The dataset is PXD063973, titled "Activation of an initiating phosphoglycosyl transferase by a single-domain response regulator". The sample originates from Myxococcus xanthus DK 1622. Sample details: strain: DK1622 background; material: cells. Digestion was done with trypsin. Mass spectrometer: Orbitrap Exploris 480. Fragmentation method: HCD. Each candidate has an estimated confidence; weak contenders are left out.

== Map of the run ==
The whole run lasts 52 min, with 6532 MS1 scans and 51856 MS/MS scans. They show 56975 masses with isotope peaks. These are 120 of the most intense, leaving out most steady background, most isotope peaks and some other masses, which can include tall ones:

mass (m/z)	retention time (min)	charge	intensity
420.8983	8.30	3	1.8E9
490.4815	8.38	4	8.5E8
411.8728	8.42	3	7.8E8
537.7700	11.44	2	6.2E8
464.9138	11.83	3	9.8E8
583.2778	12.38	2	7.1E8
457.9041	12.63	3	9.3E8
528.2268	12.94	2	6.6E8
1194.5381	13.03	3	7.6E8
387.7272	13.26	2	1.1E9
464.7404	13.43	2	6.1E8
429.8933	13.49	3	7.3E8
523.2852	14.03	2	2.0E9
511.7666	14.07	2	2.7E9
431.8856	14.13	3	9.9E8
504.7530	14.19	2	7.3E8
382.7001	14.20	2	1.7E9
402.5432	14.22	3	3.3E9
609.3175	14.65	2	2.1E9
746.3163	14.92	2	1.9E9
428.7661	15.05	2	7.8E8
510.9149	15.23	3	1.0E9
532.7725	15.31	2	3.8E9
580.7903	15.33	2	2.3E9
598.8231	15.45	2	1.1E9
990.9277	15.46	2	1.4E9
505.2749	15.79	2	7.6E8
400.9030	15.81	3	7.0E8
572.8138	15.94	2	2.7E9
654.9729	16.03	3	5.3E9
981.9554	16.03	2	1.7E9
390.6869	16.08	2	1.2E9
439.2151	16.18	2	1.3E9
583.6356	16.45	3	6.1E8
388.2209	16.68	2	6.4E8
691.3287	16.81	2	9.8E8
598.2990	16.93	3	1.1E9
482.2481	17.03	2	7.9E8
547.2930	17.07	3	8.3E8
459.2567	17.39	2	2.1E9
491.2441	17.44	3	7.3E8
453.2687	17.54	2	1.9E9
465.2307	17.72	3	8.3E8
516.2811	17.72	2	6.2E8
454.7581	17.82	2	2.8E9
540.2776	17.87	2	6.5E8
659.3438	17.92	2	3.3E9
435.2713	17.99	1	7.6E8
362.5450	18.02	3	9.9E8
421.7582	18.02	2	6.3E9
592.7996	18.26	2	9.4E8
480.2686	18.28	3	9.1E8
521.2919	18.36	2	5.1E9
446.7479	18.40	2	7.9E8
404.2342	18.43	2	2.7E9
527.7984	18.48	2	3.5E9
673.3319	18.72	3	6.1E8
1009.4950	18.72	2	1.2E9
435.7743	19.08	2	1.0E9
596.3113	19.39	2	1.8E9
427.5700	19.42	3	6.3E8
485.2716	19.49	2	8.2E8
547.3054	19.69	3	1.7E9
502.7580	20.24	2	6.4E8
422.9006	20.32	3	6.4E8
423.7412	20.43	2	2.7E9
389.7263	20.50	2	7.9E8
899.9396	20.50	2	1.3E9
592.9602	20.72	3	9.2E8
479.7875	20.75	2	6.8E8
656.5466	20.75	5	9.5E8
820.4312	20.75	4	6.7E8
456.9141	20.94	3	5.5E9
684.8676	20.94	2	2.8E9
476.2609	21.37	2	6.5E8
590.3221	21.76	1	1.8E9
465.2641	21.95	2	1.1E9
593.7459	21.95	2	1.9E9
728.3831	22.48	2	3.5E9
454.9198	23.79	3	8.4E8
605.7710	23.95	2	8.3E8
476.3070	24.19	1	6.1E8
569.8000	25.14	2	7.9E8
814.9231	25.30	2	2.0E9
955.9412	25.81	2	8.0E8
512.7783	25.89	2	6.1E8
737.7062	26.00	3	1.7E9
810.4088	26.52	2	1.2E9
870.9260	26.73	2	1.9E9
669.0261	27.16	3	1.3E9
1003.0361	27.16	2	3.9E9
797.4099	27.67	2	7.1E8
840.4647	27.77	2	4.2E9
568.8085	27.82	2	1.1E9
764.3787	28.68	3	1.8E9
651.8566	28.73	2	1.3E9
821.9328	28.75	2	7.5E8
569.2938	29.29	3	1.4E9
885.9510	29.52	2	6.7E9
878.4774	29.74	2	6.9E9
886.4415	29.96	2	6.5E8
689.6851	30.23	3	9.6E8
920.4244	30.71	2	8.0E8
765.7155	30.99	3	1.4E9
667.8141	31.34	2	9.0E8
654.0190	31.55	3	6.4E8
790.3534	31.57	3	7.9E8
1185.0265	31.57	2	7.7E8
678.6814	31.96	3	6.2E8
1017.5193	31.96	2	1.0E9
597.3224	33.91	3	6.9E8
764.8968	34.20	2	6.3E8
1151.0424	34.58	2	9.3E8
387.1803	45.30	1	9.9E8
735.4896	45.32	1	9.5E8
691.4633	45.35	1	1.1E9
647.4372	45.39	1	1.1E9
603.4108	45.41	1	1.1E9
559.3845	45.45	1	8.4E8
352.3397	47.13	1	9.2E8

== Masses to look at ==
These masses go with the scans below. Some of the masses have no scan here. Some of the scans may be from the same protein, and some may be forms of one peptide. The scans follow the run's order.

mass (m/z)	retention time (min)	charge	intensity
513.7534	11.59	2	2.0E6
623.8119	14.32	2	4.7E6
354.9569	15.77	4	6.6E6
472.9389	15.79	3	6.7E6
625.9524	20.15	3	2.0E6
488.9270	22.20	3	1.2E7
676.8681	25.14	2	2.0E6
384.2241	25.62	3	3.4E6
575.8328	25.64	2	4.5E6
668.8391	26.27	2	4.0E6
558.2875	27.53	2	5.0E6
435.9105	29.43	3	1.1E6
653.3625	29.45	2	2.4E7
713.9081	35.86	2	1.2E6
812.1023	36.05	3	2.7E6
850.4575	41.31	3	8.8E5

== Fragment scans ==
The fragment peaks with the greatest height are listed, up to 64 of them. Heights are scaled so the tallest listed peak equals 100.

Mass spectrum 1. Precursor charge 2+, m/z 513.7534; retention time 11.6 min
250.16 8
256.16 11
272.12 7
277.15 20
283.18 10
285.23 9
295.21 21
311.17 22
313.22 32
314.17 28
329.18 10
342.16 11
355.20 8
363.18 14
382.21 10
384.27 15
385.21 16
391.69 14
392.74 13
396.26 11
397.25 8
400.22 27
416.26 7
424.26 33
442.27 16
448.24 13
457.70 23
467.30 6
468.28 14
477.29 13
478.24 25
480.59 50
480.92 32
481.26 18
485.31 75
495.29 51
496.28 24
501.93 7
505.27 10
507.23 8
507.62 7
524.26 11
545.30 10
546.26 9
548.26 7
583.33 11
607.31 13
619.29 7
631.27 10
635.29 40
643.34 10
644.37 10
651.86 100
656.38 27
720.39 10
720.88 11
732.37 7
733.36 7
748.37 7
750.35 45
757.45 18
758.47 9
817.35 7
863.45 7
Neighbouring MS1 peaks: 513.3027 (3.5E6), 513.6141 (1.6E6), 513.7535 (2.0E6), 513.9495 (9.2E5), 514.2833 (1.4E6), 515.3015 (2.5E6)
Matched peaks:
478.24,y4
750.35,y7
863.45,y8
277.15,b2
363.18,y3-H2O
Hits:
#1 YLSGQPHQP: 0.55
#2 anything else: 0.45

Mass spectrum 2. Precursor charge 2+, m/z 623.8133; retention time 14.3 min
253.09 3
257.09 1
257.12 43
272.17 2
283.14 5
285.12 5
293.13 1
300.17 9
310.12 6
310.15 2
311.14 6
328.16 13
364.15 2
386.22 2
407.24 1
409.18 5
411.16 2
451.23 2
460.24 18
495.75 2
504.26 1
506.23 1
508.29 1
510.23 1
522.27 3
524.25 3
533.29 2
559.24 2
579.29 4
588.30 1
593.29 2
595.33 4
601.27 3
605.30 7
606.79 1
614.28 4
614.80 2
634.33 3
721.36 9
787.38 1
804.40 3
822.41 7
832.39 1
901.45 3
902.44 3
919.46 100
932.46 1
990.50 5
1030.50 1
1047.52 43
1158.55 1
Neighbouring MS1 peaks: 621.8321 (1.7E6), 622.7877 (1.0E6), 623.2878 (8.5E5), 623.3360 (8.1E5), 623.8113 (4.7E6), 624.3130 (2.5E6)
Matched peaks:
272.17,y2
386.22,y3
533.29,y4
634.33,y5
721.36,y6
822.41,y7
919.46,y8
460.24,y8(2+)
990.50,y9
495.75,y9(2+)
1047.52,y10
588.30,y11(2+)
257.12,b3
328.16,b4
804.40,y7-H2O
901.45,y8-H2O
902.44,y8-NH3
451.23,y8-H2O(2+)
1030.50,y10-NH3
1158.55,y11-NH3
579.29,y11-H2O(2+)
310.15,b4-H2O
311.14,b4-NH3
300.17,a4
614.80,parent-H2O(2+)
Hits:
#1 AQGAPTSTFNRP: 0.99

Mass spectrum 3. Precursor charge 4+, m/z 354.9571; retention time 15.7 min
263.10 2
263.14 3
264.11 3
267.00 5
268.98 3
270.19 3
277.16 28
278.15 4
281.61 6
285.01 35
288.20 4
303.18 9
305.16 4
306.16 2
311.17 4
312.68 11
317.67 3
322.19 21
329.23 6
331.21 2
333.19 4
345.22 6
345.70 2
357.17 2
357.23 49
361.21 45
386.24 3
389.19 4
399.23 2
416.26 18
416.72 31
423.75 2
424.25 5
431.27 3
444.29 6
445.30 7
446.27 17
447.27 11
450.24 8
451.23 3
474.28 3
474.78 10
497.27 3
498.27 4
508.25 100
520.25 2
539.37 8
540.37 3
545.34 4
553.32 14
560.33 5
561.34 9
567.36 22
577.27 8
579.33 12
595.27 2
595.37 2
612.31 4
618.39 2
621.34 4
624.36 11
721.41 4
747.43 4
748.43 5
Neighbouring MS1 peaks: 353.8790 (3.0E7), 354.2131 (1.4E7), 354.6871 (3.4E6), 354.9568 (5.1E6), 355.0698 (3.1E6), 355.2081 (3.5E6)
Matched peaks:
303.18,y2
416.26,y3
553.32,y4
277.16,y4(2+)
624.36,y5
312.68,y5(2+)
721.41,y6
361.21,y6(2+)
357.23,b3
567.36,b5
399.23,y3-NH3
416.72,y7-H2O(2+)
423.75,b8-H2O(2+)
329.23,a3
539.37,a5
306.16,int. PAH
322.19,int. AHI
Hits:
#1 SRLPLEPAHIQR: 0.99

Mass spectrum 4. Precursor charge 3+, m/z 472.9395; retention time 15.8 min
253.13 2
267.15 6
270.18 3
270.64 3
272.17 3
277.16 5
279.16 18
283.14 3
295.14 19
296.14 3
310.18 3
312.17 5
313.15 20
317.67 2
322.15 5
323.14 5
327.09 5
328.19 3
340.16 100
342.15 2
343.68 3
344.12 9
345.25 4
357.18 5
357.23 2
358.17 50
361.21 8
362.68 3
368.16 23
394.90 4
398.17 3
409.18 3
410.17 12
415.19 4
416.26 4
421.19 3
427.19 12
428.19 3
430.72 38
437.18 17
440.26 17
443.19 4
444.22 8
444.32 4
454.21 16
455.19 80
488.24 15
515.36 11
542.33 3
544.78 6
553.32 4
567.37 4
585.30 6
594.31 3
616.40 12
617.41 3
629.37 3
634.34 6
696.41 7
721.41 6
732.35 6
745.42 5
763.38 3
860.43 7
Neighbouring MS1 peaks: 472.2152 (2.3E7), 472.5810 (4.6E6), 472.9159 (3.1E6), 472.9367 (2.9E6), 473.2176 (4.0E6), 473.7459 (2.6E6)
Same neutral mass as scan 3, at another charge and at about the same time. Recurring here: that scan's b3, b5, y3, y4, y4(2+), y6 and y6(2+).
Matched peaks:
416.26,y3
553.32,y4
277.16,y4(2+)
721.41,y6
361.21,y6(2+)
357.23,b3
567.37,b5
696.41,b6
Hits:
#1 SRLPLEPAHIQR: 0.90

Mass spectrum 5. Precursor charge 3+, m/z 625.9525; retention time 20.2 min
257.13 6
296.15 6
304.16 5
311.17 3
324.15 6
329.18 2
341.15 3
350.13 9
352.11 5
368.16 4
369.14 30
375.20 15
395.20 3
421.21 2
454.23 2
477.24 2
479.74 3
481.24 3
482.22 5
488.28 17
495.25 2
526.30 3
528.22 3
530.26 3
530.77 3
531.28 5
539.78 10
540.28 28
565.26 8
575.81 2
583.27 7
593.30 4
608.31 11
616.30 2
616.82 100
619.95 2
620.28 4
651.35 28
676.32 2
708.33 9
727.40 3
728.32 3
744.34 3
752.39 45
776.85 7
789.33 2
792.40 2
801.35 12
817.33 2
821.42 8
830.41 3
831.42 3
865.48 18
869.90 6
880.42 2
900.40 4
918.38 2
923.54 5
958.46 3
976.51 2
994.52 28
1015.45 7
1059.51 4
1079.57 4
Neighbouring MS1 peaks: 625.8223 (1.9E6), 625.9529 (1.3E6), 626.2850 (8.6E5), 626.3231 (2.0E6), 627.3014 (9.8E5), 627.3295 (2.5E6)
Matched peaks:
593.30,y5
708.33,y6
821.42,y7
479.74,y8(2+)
530.26,y9(2+)
676.32,y11(2+)
776.85,y13(2+)
869.90,y14(2+)
324.15,b2
817.33,b6
918.38,b7
528.22,b8(2+)
296.15,a2
789.33,a6
619.95,parent-H2O(3+)
620.28,parent-NH3(3+)
530.77,y9(2+) M+1
Hits:
#1 HWSNYETHLDEAAFR: 0.90

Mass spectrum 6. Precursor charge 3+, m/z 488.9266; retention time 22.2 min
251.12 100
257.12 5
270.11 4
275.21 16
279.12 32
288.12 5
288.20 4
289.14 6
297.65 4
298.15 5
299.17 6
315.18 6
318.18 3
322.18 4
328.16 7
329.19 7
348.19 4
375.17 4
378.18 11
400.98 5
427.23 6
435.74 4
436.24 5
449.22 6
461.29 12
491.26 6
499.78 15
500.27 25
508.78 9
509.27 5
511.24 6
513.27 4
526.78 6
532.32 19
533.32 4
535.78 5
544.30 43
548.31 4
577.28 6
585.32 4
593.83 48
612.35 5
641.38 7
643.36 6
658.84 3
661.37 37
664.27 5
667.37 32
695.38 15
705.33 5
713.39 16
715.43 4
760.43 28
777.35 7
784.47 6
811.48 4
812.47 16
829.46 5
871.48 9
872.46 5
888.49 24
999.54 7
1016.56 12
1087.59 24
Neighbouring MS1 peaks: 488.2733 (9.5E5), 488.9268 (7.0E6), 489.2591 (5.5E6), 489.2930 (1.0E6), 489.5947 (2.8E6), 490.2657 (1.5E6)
Matched peaks:
275.21,y2
461.29,y3
532.32,y4
661.37,y5
760.43,y6
888.49,y7
1016.56,y8
508.78,y8(2+)
1087.59,y9
544.30,y9(2+)
593.83,y10(2+)
667.37,y11(2+)
279.12,b2
378.18,b3
449.22,b4
577.28,b5
705.33,b6
643.36,y5-H2O
322.18,y5-H2O(2+)
871.48,y7-NH3
435.74,y7-H2O(2+)
436.24,y7-NH3(2+)
499.78,y8-H2O(2+)
500.27,y8-NH3(2+)
535.78,y9-NH3(2+)
585.32,y10-NH3(2+)
251.12,a2
257.12,int. QQ
299.17,int. VAQ
315.18,int. WK
318.18,int. FVA
328.16,int. AQQ
Hits:
#1 MFVAQQVEAWKK: 0.99

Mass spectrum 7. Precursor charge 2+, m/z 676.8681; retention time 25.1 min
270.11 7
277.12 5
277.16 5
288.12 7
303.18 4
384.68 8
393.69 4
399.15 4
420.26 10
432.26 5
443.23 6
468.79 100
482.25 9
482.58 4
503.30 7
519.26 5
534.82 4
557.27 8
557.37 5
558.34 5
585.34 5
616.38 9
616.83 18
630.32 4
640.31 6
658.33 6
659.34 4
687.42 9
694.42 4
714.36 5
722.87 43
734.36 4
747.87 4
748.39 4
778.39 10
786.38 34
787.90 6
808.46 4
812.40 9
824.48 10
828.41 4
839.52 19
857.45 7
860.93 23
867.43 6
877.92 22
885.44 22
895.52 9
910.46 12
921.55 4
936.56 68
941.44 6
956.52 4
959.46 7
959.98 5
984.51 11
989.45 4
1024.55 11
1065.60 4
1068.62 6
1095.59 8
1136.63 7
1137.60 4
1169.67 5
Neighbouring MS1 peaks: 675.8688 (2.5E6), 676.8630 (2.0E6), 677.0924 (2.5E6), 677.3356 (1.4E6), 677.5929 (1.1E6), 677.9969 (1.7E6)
Matched peaks:
303.18,y2
558.34,y5
839.52,y8
420.26,y8(2+)
936.56,y9
468.79,y9(2+)
1065.60,y10
288.12,b3
270.11,b3-H2O
399.15,b4-H2O
Hits:
#1 ESAEPPALAALQR: 0.90

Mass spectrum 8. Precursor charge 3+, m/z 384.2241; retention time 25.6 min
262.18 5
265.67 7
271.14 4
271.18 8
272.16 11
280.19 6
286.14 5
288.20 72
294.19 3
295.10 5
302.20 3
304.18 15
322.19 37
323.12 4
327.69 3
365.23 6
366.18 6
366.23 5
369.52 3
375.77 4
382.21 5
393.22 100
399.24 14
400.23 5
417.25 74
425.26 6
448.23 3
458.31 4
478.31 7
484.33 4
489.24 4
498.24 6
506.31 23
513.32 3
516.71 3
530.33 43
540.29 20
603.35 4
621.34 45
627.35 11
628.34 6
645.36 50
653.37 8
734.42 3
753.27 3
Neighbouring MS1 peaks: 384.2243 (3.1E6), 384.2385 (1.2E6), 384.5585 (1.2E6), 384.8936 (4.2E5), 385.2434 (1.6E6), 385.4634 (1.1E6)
Matched peaks:
288.20,y2
417.25,y3
530.33,y4
265.67,y4(2+)
645.36,y5
322.19,b3
393.22,b4
506.31,b5
621.34,b6
734.42,b7
271.18,y2-NH3
399.24,y3-H2O
627.35,y5-H2O
304.18,b3-H2O
478.31,a5
Hits:
#1 HALALDLELR: 0.99

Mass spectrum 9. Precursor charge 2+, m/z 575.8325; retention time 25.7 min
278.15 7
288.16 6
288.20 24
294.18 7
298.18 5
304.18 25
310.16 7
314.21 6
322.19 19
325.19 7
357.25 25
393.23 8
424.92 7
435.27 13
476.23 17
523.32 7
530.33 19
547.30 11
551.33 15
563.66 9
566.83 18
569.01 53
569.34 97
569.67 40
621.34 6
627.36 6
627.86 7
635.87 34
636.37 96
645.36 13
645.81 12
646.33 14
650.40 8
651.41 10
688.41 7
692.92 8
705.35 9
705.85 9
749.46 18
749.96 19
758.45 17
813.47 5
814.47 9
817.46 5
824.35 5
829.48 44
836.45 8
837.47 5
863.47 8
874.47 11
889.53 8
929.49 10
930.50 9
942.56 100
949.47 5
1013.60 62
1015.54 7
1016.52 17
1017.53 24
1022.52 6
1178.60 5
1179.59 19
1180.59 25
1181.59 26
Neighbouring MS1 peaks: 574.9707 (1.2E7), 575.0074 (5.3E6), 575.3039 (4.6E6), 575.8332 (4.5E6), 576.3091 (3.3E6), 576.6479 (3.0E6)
Same neutral mass as scan 8, in a different charge state and at about the same time. Recurring here: scan 8's b3, b4, b6, y2, y4 and y5.
Matched peaks:
288.20,y2
530.33,y4
645.36,y5
758.45,y6
829.48,y7
942.56,y8
1013.60,y9
322.19,b3
393.23,b4
621.34,b6
863.47,b8
304.18,b3-H2O
566.83,parent-H2O(2+)
Hits:
#1 HALALDLELR: 0.99
Likely co-fragmented peptide: SLITQYSDYVGHPIK (3+, m/z 574.30): b3 314.21, y3 357.25, y5 551.33, y6 650.40, y7 813.47

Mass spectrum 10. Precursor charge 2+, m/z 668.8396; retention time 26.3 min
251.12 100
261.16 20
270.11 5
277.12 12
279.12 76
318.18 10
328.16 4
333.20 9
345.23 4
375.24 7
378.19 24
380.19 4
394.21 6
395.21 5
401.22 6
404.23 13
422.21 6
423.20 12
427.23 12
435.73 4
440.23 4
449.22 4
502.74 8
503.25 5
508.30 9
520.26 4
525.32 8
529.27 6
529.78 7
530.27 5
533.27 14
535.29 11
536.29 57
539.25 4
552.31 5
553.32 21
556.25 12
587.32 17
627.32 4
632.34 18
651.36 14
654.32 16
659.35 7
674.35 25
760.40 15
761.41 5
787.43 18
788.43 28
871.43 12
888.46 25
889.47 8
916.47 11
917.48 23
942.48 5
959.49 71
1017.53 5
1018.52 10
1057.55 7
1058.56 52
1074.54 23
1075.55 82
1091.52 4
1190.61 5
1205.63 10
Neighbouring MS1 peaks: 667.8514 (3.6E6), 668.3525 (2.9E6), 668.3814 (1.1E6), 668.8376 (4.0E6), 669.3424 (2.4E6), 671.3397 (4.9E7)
Against scan 6, this peptide measures about 128.09 Da lighter. Recurring here: that scan's b2, b3 and b4. Moved by the same mass: scan 6's y3 to 333.20 (y2 here), y4 to 404.23 (y3 here), y5 to 533.27 (y4 here), y6 to 632.34 (y5 here), y7 to 760.40 (y6 here).
Matched peaks:
333.20,y2
404.23,y3
533.27,y4
632.34,y5
760.40,y6
888.46,y7
959.49,y8
1058.56,y9
529.78,y9(2+)
1205.63,y10
279.12,b2
378.19,b3
449.22,b4
871.43,y7-NH3
435.73,y7-H2O(2+)
942.48,y8-NH3
251.12,a2
318.18,int. FVA
328.16,int. AQQ
427.23,int. VAQQ
Hits:
#1 MFVAQQVEAWK: 0.99

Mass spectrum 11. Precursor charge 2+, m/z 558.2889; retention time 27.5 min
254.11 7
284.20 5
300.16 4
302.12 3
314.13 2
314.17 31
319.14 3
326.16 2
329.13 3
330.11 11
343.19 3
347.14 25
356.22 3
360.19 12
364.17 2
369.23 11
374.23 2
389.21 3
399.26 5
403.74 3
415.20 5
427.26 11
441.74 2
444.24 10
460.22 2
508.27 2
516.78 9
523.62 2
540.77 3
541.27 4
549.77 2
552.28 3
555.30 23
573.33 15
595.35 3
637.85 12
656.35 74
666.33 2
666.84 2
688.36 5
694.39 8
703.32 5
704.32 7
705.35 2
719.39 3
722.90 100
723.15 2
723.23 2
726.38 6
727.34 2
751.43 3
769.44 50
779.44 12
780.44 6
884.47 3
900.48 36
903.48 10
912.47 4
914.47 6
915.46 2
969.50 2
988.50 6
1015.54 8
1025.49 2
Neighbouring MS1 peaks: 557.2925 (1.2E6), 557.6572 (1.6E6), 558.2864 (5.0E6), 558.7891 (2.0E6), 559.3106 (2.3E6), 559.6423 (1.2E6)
Matched peaks:
369.23,y3
555.30,y4
656.35,y5
769.44,y6
900.48,y7
347.14,b3
460.22,b4
751.43,y6-H2O
441.74,y7-H2O(2+)
329.13,b3-H2O
330.11,b3-NH3
319.14,a3
549.77,parent-NH3(2+)
444.24,int. TWR
Hits:
#1 TNMLTWRPP: 0.99

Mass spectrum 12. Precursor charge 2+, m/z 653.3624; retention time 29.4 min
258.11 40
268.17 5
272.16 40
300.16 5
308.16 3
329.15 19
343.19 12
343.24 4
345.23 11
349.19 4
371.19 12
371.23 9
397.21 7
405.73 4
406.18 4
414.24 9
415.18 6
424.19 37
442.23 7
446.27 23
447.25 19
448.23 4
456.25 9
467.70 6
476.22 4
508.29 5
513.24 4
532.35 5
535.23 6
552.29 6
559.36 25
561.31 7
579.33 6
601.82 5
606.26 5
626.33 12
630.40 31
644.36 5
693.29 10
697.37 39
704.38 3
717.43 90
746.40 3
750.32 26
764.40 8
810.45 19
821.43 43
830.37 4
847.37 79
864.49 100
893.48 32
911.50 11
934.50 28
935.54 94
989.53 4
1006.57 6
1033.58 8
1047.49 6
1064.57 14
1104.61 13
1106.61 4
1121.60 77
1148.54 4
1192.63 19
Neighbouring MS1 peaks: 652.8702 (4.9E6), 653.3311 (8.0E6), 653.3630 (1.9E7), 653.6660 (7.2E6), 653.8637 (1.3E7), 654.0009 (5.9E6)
Matched peaks:
345.23,y3
446.27,y4
559.36,y5
630.40,y6
717.43,y7
864.49,y8
935.54,y9
1064.57,y10
1121.60,y11
1192.63,y12
371.19,b4
442.23,b5
552.29,y11-H2O(2+)
414.24,a5
644.36,parent-H2O(2+)
258.11,int. AGE
272.16,int. SAI
329.15,int. AGEA
Hits:
#1 LAGEAFSAITGLR: 0.99
Likely co-fragmented peptide: HVFELALTLSPGSAEC[+57.0215]AR (3+, m/z 653.33): b4 513.24, y4 535.23, y5 606.26, b5 626.33, y6 693.29, b6 697.37, y7 750.32, b7 810.45, y8 847.37, b8 911.50, y10 1047.49, y11 1148.54

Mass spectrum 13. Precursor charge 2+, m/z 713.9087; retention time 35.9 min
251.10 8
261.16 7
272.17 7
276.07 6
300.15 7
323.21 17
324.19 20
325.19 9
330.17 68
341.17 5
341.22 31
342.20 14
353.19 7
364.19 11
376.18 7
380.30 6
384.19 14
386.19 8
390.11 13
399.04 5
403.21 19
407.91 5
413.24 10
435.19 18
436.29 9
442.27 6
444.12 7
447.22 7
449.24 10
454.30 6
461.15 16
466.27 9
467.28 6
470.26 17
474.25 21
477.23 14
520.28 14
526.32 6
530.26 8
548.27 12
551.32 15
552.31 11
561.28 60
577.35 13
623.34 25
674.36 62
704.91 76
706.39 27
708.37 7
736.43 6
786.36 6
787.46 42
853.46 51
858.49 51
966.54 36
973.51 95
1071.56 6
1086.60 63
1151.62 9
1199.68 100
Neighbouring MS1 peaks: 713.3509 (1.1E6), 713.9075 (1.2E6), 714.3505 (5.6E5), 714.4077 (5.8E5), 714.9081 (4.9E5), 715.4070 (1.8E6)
Matched peaks:
403.21,y3
474.25,y4
561.28,y5
674.36,y6
787.46,y7
858.49,y8
973.51,y9
1086.60,y10
1199.68,y11
341.22,b3
454.30,b4
386.19,y3-NH3
323.21,b3-H2O
324.19,b3-NH3
436.29,b4-H2O
551.32,b5-H2O
552.31,b5-NH3
623.34,b6-NH3
736.43,b7-NH3
704.91,parent-H2O(2+)
300.15,int. LDA
342.20,int. LLD
413.24,int. LLDA
Hits:
#1 QVLLDALISAPMR: 0.99

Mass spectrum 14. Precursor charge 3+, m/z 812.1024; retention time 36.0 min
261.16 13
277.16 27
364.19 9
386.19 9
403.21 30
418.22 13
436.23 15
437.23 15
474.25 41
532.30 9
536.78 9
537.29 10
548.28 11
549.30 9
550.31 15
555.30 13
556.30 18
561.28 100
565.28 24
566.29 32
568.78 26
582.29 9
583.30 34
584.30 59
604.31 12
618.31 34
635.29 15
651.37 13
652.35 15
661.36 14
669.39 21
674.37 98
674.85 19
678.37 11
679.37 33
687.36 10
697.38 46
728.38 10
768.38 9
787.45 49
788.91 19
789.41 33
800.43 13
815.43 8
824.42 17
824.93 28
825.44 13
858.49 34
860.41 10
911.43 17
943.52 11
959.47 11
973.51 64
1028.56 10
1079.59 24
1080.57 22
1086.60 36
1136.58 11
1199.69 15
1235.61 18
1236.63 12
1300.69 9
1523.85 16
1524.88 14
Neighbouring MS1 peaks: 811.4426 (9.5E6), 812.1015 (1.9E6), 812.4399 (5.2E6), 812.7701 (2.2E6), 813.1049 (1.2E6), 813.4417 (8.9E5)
Compared with scan 13, the neutral mass is about 1007.48 Da heavier. The peaks in common include that scan's y4, y5, y6, y7, y8, y9, y10 and y11.
Matched peaks:
403.21,y3
474.25,y4
561.28,y5
674.37,y6
787.45,y7
858.49,y8
973.51,y9
1086.60,y10
1199.69,y11
1523.85,y14
943.52,y17(2+)
1079.59,y20(2+)
277.16,b2
364.19,b3
911.43,b8
568.78,b10(2+)
1235.61,b11
618.31,b11(2+)
674.85,b12(2+)
788.91,b14(2+)
824.42,b15(2+)
386.19,y3-NH3
815.43,b15-H2O(2+)
687.36,int. PHQPQV
789.41,b14(2+) M+1
824.93,b15(2+) M+1
Hits:
#1 YLSGQPHQPQVLLDALISAPMR: 0.99

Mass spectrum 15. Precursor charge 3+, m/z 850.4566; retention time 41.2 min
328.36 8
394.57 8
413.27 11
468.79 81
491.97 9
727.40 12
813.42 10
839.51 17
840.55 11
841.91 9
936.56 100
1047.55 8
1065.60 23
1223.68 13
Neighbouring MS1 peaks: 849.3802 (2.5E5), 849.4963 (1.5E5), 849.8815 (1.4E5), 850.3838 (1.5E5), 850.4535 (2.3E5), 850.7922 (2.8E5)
Against scan 7, the neutral mass is about 1196.63 Da heavier. Shared peaks include scan 7's y8, y9, y9(2+) and y10.
Matched peaks:
839.51,y8
936.56,y9
468.79,y9(2+)
1065.60,y10
1223.68,y12
813.42,b10
Hits:
#1 GAAPSGTTAVLSALESAEPPALAALQR: 0.60
#2 anything else: 0.40

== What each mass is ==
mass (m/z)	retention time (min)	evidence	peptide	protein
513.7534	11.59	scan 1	YLSGQPHQP (uncertain)	TIGR02270 family protein (Q1CWH3), if the peptide is right
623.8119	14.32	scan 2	AQGAPTSTFNRP	TIGR02270 family protein (Q1CWH3)
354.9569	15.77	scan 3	SRLPLEPAHIQR	TIGR02270 family protein (Q1CWH3)
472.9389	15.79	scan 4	SRLPLEPAHIQR	TIGR02270 family protein (Q1CWH3)
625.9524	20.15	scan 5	HWSNYETHLDEAAFR	TIGR02270 family protein (Q1CWH3)
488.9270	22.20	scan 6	MFVAQQVEAWKK	TIGR02270 family protein (Q1CWH3)
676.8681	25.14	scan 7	ESAEPPALAALQR	TIGR02270 family protein (Q1CWH3)
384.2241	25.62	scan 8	HALALDLELR	TIGR02270 family protein (Q1CWH3)
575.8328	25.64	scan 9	HALALDLELR	TIGR02270 family protein (Q1CWH3)
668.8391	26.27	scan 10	MFVAQQVEAWK	TIGR02270 family protein (Q1CWH3)
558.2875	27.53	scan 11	TNMLTWRPP	TIGR02270 family protein (Q1CWH3)
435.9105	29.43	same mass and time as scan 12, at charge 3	LAGEAFSAITGLR	TIGR02270 family protein (Q1CWH3)
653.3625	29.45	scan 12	LAGEAFSAITGLR	TIGR02270 family protein (Q1CWH3)
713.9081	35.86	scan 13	QVLLDALISAPMR	TIGR02270 family protein (Q1CWH3)
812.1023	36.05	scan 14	YLSGQPHQPQVLLDALISAPMR	TIGR02270 family protein (Q1CWH3)
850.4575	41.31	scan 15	GAAPSGTTAVLSALESAEPPALAALQR (uncertain)	TIGR02270 family protein (Q1CWH3), if the peptide is right

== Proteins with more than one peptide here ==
- Scans 2, 3, 4, 5, 6, 7, 8, 9, 10, 11, 12, 13 and 14: 11 peptides of TIGR02270 family protein (MXAN_7137, Q1CWH3). These scans cover residues 2-25, 105-117, 185-196, 296-308, 370-391, 394-403 and 414-437 of its 444 residues. Scans 1 and 15 may belong here too.